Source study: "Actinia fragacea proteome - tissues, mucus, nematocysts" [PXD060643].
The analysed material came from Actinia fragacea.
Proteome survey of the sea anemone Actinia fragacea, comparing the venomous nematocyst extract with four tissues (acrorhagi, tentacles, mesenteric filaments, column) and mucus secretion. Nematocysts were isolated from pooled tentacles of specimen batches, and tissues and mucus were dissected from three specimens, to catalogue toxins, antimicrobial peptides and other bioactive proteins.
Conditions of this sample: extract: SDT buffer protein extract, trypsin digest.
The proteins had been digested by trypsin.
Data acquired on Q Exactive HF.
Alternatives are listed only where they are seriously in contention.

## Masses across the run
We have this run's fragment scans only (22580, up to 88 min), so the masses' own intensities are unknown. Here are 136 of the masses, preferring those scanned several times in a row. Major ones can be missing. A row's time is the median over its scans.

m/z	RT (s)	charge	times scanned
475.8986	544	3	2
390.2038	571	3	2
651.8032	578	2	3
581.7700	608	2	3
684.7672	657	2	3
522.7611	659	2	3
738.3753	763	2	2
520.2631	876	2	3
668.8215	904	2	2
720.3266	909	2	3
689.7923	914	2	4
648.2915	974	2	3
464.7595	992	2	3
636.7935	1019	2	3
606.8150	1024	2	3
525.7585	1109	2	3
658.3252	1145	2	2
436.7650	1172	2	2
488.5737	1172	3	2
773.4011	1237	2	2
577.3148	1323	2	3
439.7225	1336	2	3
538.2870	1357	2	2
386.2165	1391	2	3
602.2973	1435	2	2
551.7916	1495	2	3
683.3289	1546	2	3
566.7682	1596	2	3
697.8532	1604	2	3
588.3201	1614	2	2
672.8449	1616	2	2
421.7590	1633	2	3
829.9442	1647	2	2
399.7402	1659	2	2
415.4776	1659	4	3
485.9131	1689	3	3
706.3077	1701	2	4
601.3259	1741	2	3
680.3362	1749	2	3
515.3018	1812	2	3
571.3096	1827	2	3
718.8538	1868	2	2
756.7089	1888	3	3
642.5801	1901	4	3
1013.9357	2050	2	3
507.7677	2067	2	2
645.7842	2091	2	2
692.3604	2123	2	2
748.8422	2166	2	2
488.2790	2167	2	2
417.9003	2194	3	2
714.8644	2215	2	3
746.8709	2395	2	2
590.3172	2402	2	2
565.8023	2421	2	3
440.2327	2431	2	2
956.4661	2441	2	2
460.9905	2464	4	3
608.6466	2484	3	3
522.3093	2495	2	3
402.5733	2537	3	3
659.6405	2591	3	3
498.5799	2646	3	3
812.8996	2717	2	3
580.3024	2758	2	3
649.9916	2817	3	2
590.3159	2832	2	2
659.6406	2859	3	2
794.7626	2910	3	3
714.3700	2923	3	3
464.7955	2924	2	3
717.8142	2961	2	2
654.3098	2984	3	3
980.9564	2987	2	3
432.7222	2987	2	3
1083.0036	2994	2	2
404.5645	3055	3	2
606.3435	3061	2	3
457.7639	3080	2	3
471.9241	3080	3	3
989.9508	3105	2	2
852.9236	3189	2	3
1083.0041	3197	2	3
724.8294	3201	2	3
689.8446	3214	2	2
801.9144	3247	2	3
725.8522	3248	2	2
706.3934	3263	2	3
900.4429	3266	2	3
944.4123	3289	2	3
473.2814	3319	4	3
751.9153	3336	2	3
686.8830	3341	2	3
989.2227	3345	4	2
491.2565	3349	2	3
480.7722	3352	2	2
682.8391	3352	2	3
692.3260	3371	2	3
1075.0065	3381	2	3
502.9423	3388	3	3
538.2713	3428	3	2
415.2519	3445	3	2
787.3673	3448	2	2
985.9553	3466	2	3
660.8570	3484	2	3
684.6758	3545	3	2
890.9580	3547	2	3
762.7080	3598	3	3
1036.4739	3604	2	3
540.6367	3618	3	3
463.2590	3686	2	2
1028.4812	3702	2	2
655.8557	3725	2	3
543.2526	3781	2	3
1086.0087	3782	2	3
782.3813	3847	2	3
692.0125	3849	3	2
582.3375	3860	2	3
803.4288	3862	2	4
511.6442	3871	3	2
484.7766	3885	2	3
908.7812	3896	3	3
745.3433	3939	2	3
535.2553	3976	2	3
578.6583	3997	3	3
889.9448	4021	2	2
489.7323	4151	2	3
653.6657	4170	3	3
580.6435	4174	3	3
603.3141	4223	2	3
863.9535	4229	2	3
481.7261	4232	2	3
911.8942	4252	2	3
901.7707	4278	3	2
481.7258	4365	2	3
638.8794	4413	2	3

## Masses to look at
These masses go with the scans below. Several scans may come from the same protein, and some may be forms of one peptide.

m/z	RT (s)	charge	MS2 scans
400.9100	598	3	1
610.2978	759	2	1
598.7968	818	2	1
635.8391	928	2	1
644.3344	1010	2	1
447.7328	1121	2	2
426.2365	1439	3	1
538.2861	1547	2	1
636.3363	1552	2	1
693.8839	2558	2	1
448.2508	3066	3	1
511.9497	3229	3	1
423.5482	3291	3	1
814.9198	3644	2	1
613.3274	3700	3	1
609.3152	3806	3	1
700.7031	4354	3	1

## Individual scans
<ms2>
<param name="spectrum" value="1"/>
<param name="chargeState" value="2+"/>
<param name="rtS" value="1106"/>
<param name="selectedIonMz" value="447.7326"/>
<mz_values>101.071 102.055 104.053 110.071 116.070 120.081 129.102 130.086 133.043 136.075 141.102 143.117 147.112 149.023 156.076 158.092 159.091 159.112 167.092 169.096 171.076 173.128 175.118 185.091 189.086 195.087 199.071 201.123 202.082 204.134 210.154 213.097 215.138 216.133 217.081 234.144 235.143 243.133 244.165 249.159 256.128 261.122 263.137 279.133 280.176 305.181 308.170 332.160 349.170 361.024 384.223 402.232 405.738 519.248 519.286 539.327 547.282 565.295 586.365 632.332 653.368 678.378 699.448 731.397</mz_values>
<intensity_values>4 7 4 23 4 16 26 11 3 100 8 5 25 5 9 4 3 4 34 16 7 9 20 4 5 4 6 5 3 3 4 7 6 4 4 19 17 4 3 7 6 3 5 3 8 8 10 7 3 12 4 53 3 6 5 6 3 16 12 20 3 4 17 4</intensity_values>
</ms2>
Proposed sequence: ESLYPASK
Match confidence: 99%
Competing matches: n/a
Assignments: Y immonium = 136.08, y4 = 402.23, y1-H2O = 129.10, y1 = 147.11, y2 = 234.14, y5 = 565.30, y1-NH3 = 130.09, y3 = 305.18, internal YPA = 332.16, a1 = 102.06, b2-H2O = 199.07, internal PAS = 256.13, a2 = 189.09, y4-H2O = 384.22, y6 = 678.38, y2-H2O = 216.13, b2 = 217.08, y5-H2O = 547.28

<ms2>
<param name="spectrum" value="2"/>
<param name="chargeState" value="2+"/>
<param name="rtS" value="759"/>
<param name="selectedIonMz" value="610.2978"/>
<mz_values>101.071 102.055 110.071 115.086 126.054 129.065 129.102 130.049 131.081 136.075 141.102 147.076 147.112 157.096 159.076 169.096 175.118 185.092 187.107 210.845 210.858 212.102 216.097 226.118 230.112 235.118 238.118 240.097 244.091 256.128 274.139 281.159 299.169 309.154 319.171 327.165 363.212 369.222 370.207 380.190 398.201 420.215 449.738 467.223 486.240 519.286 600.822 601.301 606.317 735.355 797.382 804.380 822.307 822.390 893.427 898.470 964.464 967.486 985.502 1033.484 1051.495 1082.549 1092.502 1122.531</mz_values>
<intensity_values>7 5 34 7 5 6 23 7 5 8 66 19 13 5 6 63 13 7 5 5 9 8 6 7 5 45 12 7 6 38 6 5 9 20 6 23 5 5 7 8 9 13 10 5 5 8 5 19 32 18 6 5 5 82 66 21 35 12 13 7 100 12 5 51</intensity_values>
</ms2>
Proposed sequence: no reliable match

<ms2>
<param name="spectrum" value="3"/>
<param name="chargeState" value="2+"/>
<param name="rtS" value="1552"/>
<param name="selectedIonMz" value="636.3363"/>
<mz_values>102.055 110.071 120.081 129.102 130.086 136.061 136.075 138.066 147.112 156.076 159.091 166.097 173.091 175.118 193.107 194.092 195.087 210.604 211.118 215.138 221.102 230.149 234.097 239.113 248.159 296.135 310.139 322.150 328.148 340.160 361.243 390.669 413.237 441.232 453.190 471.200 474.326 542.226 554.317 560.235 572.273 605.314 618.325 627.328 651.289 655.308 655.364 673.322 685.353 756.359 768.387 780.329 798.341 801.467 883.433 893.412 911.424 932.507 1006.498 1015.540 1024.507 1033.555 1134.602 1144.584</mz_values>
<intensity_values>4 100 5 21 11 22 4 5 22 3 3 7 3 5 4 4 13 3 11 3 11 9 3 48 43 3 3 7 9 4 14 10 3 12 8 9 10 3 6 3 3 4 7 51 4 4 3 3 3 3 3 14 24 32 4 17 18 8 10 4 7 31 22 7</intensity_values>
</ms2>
Proposed sequence: HTTMPTEIITK
Match confidence: 99%
Competing matches: n/a
Assignments: H immonium = 110.07, precursor-H2O++ = 627.33, b2 = 239.11, y2 = 248.16, y7 = 801.47, y9 = 1033.56, b7 = 798.34, y10 = 1134.60, y1 = 147.11, y1-H2O = 129.10, b8 = 911.42, b8-H2O = 893.41, y3 = 361.24, b7-H2O = 780.33, internal PTEI = 441.23, b2-H2O = 221.10, a2 = 211.12, y1-NH3 = 130.09, b9-H2O = 1006.50, b7-H2O++ = 390.67, y4 = 474.33, b4 = 471.20, y2-H2O = 230.15, internal PTE = 328.15, b4-H2O = 453.19, y8 = 932.51, b9 = 1024.51, b3-H2O = 322.15, internal PTEII = 554.32, b3 = 340.16, E immonium = 102.06, y9-H2O = 1015.54, a8 = 883.43, b6-H2O = 651.29, internal IT = 215.14, internal PTEIIT = 655.36, internal PTE-H2O = 310.14

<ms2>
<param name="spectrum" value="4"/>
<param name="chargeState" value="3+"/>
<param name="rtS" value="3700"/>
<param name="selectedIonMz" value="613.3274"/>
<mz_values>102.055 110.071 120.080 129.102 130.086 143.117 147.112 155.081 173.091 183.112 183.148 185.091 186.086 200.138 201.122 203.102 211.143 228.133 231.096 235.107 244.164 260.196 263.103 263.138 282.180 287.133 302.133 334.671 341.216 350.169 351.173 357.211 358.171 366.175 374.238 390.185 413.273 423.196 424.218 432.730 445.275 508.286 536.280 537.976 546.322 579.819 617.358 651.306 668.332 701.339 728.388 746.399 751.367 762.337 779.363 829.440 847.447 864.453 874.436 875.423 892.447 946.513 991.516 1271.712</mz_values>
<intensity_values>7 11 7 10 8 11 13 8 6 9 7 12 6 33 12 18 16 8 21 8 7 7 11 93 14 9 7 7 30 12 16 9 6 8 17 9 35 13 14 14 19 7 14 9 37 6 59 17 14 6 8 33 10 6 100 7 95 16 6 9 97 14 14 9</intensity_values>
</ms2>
Proposed sequence: GIDHIDQLVTEATANIK
Match confidence: 99%
Competing matches: n/a
Assignments: b7 = 779.36, b8 = 892.45, y8 = 847.45, y6 = 617.36, y5 = 546.32, internal NI-CO = 200.14, y7 = 746.40, internal QLV = 341.22, internal TE = 231.10, y4 = 445.28, internal TE-CO = 203.10, y3 = 374.24, b6 = 651.31, a8 = 864.45, b5 = 536.28, b9 = 991.52, y9 = 946.51, y1 = 147.11, b4 = 423.20, internal VT = 201.12, a2 = 143.12, H immonium = 110.07, y1-H2O = 129.10, a7 = 751.37, internal VT-H2O = 183.11, b8-NH3 = 875.42, y3-NH3 = 357.21, internal TAN = 287.13, b7++ = 390.19, internal NI = 228.13, internal IDH = 366.18, y7-H2O = 728.39, y1-NH3 = 130.09, internal AT-H2O = 155.08, y8-H2O = 829.44, y2 = 260.20, E immonium = 102.06, a5 = 508.29, internal TEA = 302.13, b8-H2O = 874.44, internal ATAN = 358.17, internal AN = 186.09, internal AT = 173.09, b7-NH3 = 762.34

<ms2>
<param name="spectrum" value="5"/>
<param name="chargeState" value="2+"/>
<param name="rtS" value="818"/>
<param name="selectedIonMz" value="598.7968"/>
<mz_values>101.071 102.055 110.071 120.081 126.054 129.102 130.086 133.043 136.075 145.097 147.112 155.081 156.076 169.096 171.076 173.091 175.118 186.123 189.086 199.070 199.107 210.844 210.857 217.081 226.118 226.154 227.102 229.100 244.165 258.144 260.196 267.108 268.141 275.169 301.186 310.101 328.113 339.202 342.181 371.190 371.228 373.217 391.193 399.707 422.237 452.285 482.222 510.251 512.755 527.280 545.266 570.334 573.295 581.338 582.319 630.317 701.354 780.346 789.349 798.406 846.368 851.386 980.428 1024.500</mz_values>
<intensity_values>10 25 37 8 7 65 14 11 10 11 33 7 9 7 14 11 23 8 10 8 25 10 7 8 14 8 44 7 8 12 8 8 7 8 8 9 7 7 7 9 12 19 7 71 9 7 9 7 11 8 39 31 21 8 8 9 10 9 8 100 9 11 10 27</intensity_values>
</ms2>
Proposed sequence: ATPEPQAEPTR
Match confidence: 99%
Competing matches: n/a
Assignments: y7 = 798.41, y7++ = 399.71, y9 = 1024.50, E immonium = 102.06, y1 = 175.12, y5 = 573.30, y3 = 373.22, b2 = 173.09, a2 = 145.10, y9++ = 512.76, y6 = 701.35, Q immonium = 101.07, b2-H2O = 155.08, y7-NH3++ = 391.19

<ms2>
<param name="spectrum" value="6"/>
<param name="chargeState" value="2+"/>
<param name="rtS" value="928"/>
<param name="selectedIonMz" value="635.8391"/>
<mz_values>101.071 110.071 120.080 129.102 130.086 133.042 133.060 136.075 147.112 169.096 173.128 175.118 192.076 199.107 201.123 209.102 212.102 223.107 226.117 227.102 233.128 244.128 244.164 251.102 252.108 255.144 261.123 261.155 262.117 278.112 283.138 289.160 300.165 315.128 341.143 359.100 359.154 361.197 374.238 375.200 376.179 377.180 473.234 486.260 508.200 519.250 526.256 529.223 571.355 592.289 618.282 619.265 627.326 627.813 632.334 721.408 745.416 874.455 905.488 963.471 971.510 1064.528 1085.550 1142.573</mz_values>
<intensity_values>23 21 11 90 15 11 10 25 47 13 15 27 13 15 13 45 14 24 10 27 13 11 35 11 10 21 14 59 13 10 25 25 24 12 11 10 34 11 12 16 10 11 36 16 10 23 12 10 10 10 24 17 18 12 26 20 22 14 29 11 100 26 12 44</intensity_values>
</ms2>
Proposed sequence: KGNPELLTENR
Match confidence: 99%
Competing matches: n/a
Assignments: y8 = 971.51, y10 = 1142.57, y1 = 175.12, y5 = 632.33, y2 = 289.16, b3-NH3 = 283.14, b3 = 300.17, y4 = 519.25, y6 = 745.42, precursor-NH3++ = 627.33, y8++ = 486.26, y7 = 874.46, b2-NH3 = 169.10, y9 = 1085.55, b5 = 526.26, internal NPE = 341.14

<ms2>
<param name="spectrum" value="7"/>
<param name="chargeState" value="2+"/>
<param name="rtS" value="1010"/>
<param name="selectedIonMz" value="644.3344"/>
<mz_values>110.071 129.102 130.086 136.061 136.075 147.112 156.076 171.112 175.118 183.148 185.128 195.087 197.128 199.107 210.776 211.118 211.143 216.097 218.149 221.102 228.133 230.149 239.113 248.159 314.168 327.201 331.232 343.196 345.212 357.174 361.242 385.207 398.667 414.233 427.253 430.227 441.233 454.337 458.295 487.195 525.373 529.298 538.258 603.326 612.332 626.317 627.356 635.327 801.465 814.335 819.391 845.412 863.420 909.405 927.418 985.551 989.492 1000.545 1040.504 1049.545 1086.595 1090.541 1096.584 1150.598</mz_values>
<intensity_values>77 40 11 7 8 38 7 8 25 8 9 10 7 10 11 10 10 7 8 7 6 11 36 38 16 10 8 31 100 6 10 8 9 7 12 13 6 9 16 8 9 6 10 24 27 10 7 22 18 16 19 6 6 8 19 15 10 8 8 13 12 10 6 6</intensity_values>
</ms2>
Relative to scan 3, the neutral mass is about 16.00 Da heavier. Shared peaks include that scan's b2, y1, y2, y3 and y7. Shifted by that mass: scan 3's b4 to 487.20, b7 to 814.34, b8 to 927.42, b9 to 1040.50, y9 to 1049.55.
Proposed sequence: HTTM[+15.9949]PTEIITK
Match confidence: 99%
Competing matches: n/a
Assignments: H immonium = 110.07, y1-H2O = 129.10, y2 = 248.16, y1 = 147.11, b2 = 239.11, precursor-CH4SO++ = 612.33, precursor-H2O++ = 635.33, b8 = 927.42, y7 = 801.47, b7 = 814.34, y9-CH4SO = 985.55, y9 = 1049.55, y10-CH4SO = 1086.60, y1-NH3 = 130.09, y2-H2O = 230.15, y3 = 361.24, a2 = 211.12, b7-H2O++ = 398.67, b4 = 487.20, b9 = 1040.50, b8-H2O = 909.41, b2-H2O = 221.10, y10 = 1150.60, b8-CH4SO = 863.42, internal PTEI = 441.23

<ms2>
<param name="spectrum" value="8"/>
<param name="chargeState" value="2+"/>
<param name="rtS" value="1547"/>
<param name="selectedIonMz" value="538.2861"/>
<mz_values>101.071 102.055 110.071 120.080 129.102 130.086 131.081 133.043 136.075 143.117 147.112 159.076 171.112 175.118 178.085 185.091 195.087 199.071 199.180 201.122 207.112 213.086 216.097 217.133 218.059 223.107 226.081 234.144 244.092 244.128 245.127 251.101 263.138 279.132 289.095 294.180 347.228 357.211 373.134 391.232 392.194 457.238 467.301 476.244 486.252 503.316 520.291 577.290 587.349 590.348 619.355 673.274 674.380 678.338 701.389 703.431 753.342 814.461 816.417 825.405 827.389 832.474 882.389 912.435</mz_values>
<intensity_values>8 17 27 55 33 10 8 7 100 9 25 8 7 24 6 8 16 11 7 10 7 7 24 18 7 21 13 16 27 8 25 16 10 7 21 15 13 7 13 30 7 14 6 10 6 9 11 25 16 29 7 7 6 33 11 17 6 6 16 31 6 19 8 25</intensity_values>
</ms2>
Proposed sequence: NEEISGVISK
Match confidence: 99%
Competing matches: n/a
Assignments: y1-H2O = 129.10, y6 = 590.35, b2 = 244.09, b9-NH3 = 912.44, y1 = 147.11, a2 = 216.10, y8 = 832.47, y7 = 703.43, E immonium = 102.06, y2 = 234.14, b3 = 373.13, y3 = 347.23, b2-H2O = 226.08, y1-NH3 = 130.09, y5 = 503.32, internal SGV = 244.13, internal ISGV = 357.21, y8-H2O = 814.46

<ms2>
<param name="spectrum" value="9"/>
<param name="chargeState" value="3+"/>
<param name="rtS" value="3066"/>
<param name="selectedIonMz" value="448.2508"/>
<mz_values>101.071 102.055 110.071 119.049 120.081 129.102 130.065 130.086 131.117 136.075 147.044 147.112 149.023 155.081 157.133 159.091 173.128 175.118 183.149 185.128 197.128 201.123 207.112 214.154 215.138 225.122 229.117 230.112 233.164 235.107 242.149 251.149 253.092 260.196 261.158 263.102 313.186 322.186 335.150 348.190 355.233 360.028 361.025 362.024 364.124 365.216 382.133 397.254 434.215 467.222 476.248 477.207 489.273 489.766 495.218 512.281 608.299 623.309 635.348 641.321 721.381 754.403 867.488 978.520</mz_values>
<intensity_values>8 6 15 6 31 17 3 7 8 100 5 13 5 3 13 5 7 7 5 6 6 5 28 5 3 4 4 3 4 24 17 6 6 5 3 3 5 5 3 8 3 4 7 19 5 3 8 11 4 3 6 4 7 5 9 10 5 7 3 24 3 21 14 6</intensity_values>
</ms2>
Proposed sequence: YALQILEDHLK
Match confidence: 99%
Competing matches: n/a
Assignments: Y immonium = 136.08, a2 = 207.11, y5 = 641.32, b2 = 235.11, y6 = 754.40, internal LQ = 242.15, y1-H2O = 129.10, H immonium = 110.07, y7 = 867.49, internal AL-CO = 157.13, y1 = 147.11, y3 = 397.25, y4 = 512.28, internal LEDH = 495.22, Q immonium = 101.07, b3 = 348.19, internal EDH = 382.13, y5-H2O = 623.31, y8-H2O++ = 489.27, y1-NH3 = 130.09, internal AL = 185.13, y8-NH3 = 978.52, E immonium = 102.06, b4 = 476.25, internal DH = 253.09, internal HL = 251.15, y8-NH3++ = 489.77, internal ALQ = 313.19, internal EDH-H2O = 364.12, y2 = 260.20, internal LQ-CO = 214.15, internal LQI = 355.23

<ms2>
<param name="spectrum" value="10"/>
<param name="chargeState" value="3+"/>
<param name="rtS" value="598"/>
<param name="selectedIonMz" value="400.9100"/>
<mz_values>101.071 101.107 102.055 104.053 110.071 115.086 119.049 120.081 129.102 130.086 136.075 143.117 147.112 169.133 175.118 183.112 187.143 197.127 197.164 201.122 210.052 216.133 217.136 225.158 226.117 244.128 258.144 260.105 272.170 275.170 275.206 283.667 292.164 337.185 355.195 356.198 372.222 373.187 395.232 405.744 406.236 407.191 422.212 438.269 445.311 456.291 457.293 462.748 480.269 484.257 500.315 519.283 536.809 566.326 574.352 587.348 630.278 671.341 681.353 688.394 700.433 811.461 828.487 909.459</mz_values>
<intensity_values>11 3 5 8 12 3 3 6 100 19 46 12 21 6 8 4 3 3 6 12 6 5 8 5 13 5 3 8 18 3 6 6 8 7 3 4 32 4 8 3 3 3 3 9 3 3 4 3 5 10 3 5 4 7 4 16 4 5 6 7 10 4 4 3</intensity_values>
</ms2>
Proposed sequence: KLMQISKPQK
Match confidence: 99%
Competing matches: n/a
Assignments: y1-H2O = 129.10, y3 = 372.22, y1 = 147.11, y1-NH3 = 130.09, y5 = 587.35, Q immonium = 101.07, y6 = 700.43, b4-NH3 = 484.26, precursor-NH3+++ = 395.23, M immonium = 104.05, b2-NH3 = 225.16, y8++ = 480.27, internal LMQ = 373.19, y7-NH3 = 811.46, y9++ = 536.81, y7 = 828.49, b3-NH3 = 356.20, y2 = 275.17, y4 = 500.32, a1 = 101.11, y3-NH3 = 355.20, y2-NH3 = 258.14, y7-H2O++ = 405.74, y7-NH3++ = 406.24

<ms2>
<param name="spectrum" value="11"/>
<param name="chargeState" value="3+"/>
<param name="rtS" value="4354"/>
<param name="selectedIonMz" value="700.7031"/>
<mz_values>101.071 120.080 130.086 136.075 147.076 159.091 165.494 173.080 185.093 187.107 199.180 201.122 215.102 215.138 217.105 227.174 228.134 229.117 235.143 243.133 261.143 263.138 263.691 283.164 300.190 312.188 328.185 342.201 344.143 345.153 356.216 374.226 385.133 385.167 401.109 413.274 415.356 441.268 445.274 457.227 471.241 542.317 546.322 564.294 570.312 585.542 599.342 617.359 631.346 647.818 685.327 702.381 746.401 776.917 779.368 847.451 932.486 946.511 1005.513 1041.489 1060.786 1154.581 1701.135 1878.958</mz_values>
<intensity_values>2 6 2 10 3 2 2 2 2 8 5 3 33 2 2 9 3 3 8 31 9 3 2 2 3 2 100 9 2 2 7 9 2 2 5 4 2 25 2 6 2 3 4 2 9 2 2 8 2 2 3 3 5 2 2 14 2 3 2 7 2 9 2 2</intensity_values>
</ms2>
Relative to scan 4, this peptide measures about 262.13 Da heavier. Recurring here: that scan's y4, y5, y6, y7, y8 and y9. Shifted by that mass: scan 4's b4 to 685.33 (b6 here), b7 to 1041.49 (b9 here), b8 to 1154.58 (b10 here).
Proposed sequence: VYGIDHIDQLVTEATANIK
Match confidence: 99%
Competing matches: n/a
Assignments: y8 = 847.45, Y immonium = 136.08, b10 = 1154.58, a2 = 235.14, y6 = 617.36, b9 = 1041.49, b8++ = 457.23, y7 = 746.40, y5 = 546.32, b2 = 263.14, y9 = 946.51, b6 = 685.33, y14++ = 776.92, y4 = 445.27, y6-H2O = 599.34, y1-NH3 = 130.09, Q immonium = 101.07

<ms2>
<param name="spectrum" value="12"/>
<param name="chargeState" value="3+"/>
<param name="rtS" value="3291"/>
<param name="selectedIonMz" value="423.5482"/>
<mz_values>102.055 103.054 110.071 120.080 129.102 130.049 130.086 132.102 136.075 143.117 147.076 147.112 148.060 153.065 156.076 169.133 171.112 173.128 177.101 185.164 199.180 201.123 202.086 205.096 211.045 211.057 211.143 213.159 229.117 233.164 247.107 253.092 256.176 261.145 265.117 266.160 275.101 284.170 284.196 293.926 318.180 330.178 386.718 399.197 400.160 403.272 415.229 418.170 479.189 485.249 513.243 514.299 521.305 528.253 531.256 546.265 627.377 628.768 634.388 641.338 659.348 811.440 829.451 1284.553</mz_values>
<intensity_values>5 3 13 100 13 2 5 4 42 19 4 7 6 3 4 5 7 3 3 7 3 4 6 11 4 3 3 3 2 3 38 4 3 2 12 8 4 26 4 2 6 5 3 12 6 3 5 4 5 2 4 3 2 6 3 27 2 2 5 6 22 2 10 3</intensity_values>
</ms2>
Proposed sequence: EYFGLLFDHK
Match confidence: 99%
Competing matches: n/a
Assignments: F immonium = 120.08, Y immonium = 136.08, y4 = 546.27, y2 = 284.17, y5 = 659.35, internal GL-CO = 143.12, H immonium = 110.07, y1-H2O = 129.10, y3 = 399.20, a2 = 265.12, internal FG = 205.10, y7 = 829.45, y2-H2O = 266.16, y1 = 147.11, internal GL = 171.11, internal FGL = 318.18, internal FDH = 400.16, y5-H2O = 641.34, y4-H2O = 528.25, a1 = 102.06, y5++ = 330.18, y1-NH3 = 130.09, y7++ = 415.23, b4-H2O = 479.19, internal LFDH = 513.24, internal DH = 253.09, internal GLL = 284.20, b2-H2O = 275.10, y6++ = 386.72, internal FG-CO = 177.10, y7-H2O = 811.44

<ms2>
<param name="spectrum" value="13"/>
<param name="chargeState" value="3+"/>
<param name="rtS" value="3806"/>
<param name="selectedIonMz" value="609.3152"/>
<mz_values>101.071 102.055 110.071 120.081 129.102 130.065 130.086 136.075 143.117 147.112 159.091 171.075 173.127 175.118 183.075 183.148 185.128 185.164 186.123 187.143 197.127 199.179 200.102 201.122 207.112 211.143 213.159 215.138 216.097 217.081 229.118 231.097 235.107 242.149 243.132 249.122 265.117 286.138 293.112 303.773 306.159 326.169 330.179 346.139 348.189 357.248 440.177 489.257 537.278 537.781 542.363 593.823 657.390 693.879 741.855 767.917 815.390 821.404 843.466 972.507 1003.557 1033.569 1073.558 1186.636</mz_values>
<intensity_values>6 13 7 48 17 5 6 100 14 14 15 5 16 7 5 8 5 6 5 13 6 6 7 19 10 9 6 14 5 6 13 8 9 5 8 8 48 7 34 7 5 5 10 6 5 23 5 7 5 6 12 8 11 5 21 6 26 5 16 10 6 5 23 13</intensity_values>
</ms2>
Proposed sequence: YEFSILTEWDGKPIK
Match confidence: 99%
Competing matches: n/a
Assignments: Y immonium = 136.08, F immonium = 120.08, a2 = 265.12, b2 = 293.11, y9 = 1073.56, y3 = 357.25, internal SI = 201.12, y1-H2O = 129.10, y7 = 843.47, internal SI-CO = 173.13, W immonium = 159.09, y1 = 147.11, internal LT = 215.14, E immonium = 102.06, y10 = 1186.64, internal LT-CO = 187.14, y5 = 542.36, y6 = 657.39, internal FSI-H2O = 330.18, y8 = 972.51, internal FS-CO = 207.11, internal FS = 235.11, internal PI = 211.14, internal TE = 231.10, internal PI-CO = 183.15, y10++ = 593.82, y1-NH3 = 130.09, y9++ 13C = 537.78, internal LT-H2O = 197.13, internal GK = 186.12, internal FSI = 348.19, y9++ = 537.28, b3 = 440.18, y12++ = 693.88

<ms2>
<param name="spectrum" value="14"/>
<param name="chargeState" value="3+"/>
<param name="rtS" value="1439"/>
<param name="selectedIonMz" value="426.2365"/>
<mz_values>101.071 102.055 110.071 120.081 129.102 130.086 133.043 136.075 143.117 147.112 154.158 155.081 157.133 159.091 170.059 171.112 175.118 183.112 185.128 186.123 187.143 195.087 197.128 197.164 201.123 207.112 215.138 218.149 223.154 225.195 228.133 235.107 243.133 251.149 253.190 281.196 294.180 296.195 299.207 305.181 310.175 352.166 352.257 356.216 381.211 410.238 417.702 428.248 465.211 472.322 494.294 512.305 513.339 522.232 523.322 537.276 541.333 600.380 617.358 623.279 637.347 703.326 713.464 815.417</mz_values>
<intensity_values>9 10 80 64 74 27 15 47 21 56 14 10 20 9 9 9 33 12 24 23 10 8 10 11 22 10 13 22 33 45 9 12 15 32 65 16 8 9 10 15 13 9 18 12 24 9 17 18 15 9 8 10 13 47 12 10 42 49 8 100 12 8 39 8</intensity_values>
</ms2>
Proposed sequence: GKLELITGC[+57.0215]SAK
Match confidence: 99%
Competing matches: n/a
Assignments: y6 = 623.28, y1-H2O = 129.10, y1 = 147.11, y5 = 522.23, b5 = 541.33, y1-NH3 = 130.09, b2 = 186.12, y2-NH3 = 201.12, y2 = 218.15, b4 = 428.25, b3-H2O = 281.20, y3 = 305.18, y4 = 465.21, C(cam) immonium = 133.04, a5 = 513.34, internal LEL = 356.22, b5-H2O = 523.32, b3 = 299.21, E immonium = 102.06, b4-H2O = 410.24

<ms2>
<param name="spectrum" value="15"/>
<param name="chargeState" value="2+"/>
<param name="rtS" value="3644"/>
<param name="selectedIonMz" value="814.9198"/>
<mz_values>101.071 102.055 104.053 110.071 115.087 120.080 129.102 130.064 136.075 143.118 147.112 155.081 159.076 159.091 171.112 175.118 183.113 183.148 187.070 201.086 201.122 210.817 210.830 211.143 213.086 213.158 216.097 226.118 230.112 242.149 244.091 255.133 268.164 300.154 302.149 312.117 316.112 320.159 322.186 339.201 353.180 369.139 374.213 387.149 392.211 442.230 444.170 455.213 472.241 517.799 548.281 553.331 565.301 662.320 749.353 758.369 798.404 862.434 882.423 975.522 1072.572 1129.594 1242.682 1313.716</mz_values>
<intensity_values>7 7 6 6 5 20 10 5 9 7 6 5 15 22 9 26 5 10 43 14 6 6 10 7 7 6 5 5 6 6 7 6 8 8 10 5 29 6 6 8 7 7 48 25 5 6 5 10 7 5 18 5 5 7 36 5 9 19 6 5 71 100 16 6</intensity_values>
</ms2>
Proposed sequence: GEEALGPLLSNPEFR
Match confidence: 99%
Competing matches: n/a
Assignments: y10 = 1129.59, y9 = 1072.57, b2 = 187.07, y6 = 749.35, b3 = 316.11, y1 = 175.12, b4 = 387.15, F immonium = 120.08, y7 = 862.43, y4 = 548.28, y11 = 1242.68, a2 = 159.08, internal EA = 201.09, internal PL-CO = 183.15, internal LG = 171.11, internal ALGP = 339.20, internal LGP = 268.16, internal PL = 211.14, E immonium = 102.06, b4-H2O = 369.14, internal LG-CO = 143.12, y5 = 662.32, y12 = 1313.72, internal LS = 201.12, y2 = 322.19, internal ALG = 242.15, y8 = 975.52, y10++ = 565.30, internal GP = 155.08, internal LS-H2O = 183.11

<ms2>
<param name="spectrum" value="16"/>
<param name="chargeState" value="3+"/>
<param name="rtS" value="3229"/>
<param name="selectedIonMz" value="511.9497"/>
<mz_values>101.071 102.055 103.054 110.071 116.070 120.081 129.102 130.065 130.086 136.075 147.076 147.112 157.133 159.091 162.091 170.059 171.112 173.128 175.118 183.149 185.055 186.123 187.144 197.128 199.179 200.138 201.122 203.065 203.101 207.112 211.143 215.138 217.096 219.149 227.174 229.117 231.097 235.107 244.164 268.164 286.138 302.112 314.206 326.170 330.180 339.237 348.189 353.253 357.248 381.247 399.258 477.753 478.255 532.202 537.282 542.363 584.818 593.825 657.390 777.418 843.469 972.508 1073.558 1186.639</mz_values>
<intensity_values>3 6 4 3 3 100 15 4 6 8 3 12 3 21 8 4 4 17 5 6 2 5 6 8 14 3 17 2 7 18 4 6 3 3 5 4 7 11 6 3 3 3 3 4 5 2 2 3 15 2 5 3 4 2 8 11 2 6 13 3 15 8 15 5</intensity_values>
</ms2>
Compared with scan 13, this peptide measures about 292.10 Da lighter. The peaks in common include that scan's y5, y6, y7, y8, y9, y9++, y10 and y10++.
Proposed sequence: FSILTEWDGKPIK
Match confidence: 99%
Competing matches: n/a
Assignments: F immonium = 120.08, W immonium = 159.09, a2 = 207.11, internal SI = 201.12, internal SI-CO = 173.13, y7 = 843.47, y1-H2O = 129.10, y3 = 357.25, y9 = 1073.56, internal IL-CO = 199.18, y6 = 657.39, y1 = 147.11, b2 = 235.11, y5 = 542.36, y9++ = 537.28, internal LT-H2O = 197.13, y8 = 972.51, internal TE-CO = 203.10, internal TE = 231.10, internal LT = 215.14, y10++ = 593.83, y1-NH3 = 130.09, internal PI-CO = 183.15, internal LT-CO = 187.14, E immonium = 102.06, b3-H2O = 330.18, internal GK = 186.12, internal IL = 227.17, y10 = 1186.64, internal PI = 211.14, y8-H2O++ 13C = 478.26, y8-H2O++ = 477.75, internal WD = 302.11, internal SIL = 314.21, b2-H2O = 217.10, y10-H2O++ = 584.82, b3 = 348.19, y3-H2O = 339.24, internal TEWD = 532.20

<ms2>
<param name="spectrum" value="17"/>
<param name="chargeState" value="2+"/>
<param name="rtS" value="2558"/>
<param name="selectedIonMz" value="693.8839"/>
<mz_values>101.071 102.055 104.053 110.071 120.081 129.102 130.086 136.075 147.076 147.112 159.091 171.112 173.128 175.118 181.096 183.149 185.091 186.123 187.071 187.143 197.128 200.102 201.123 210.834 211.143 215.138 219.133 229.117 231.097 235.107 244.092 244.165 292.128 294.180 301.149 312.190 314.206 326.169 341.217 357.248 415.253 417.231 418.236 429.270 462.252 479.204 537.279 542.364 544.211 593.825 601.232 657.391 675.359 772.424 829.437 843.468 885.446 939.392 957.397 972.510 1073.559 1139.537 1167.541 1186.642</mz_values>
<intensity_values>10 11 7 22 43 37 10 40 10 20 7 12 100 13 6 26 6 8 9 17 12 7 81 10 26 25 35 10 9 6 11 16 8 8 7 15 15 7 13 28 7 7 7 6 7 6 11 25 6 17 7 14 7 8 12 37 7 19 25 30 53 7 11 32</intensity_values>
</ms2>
Against scan 16, this peptide measures about 147.07 Da lighter. The peaks in common include that scan's y5, y6, y7, y8, y9, y9++, y10 and y10++.
Proposed sequence: SILTEWDGKPIK
Match confidence: 99%
Competing matches: n/a
Assignments: a2 = 173.13, b2 = 201.12, y9 = 1073.56, y1-H2O = 129.10, y7 = 843.47, y10 = 1186.64, y8 = 972.51, y3 = 357.25, internal PI-CO = 183.15, internal PI = 211.14, internal LT = 215.14, y5 = 542.36, y1 = 147.11, y10++ = 593.83, internal LT-CO = 187.14, b3 = 314.21, y6 = 657.39, internal LT-H2O = 197.13, E immonium = 102.06, y9++ = 537.28, y1-NH3 = 130.09, internal TE = 231.10, internal GK = 186.12, W immonium = 159.09, b4 = 415.25, internal DGK = 301.15

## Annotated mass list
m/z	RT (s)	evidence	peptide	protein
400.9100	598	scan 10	KLMQISKPQK	Large ribosomal subunit protein eL34 (A0A6P8GX75)
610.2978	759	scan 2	unassigned	-
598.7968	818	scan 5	ATPEPQAEPTR	Band 4.1-like protein 1 (A0A6P8HGD4)
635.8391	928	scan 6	KGNPELLTENR	Protein-L-isoaspartate O-methyltransferase (A0A6P8HNT2)
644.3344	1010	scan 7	HTTM[+15.9949]PTEIITK	Band 4.1-like protein 1 (A0A6P8HGD4)
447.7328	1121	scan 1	ESLYPASK	Uncharacterized protein LOC116292208 isoform X1 (A0A6P8HRL9)
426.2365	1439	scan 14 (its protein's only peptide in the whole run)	GKLELITGC[+57.0215]SAK	Tubulin-folding cofactor B-like (A0A6P8HHQ1) (rests on one peptide)
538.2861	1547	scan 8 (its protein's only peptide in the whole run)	NEEISGVISK	Tumor susceptibility gene 101 protein-like isoform X1 (A0A6P8I4Z5) (rests on one peptide)
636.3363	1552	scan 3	HTTMPTEIITK	Band 4.1-like protein 1 (A0A6P8HGD4)
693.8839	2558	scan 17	SILTEWDGKPIK	Uncharacterized protein LOC116292208 isoform X1 (A0A6P8HRL9)
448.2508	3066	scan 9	YALQILEDHLK	Protein-L-isoaspartate O-methyltransferase (A0A6P8HNT2)
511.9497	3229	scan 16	FSILTEWDGKPIK	Uncharacterized protein LOC116292208 isoform X1 (A0A6P8HRL9)
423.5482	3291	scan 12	EYFGLLFDHK	Band 4.1-like protein 1 (A0A6P8HGD4)
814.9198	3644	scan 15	GEEALGPLLSNPEFR	a variant or close relative of Proteasomal ubiquitin receptor ADRM1-A-like isoform X1 (A0A6P8HFS6)
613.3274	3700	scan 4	GIDHIDQLVTEATANIK	Protein-L-isoaspartate O-methyltransferase (A0A6P8HNT2)
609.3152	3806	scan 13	YEFSILTEWDGKPIK	Uncharacterized protein LOC116292208 isoform X1 (A0A6P8HRL9)
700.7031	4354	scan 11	VYGIDHIDQLVTEATANIK	Protein-L-isoaspartate O-methyltransferase (A0A6P8HNT2)

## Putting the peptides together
- Scans 1, 13, 16 and 17: 4 peptides of Uncharacterized protein LOC116292208 isoform X1 (LOC116292208, A0A6P8HRL9, Actinia tenebrosa). These scans cover residues 780-794 and 928-935 of its 972 residues.
- Scans 3, 5, 7 and 12: 3 peptides of Band 4.1-like protein 1 (LOC116288924, A0A6P8HGD4, Actinia tenebrosa). These scans cover residues 68-77, 657-667 and 825-835 of its 938 residues.
- Scans 4, 6, 9 and 11: 4 peptides of Protein-L-isoaspartate O-methyltransferase (LOC116293416, A0A6P8HNT2, Actinia tenebrosa). These scans cover residues 84-94 and 123-152 of its 246 residues.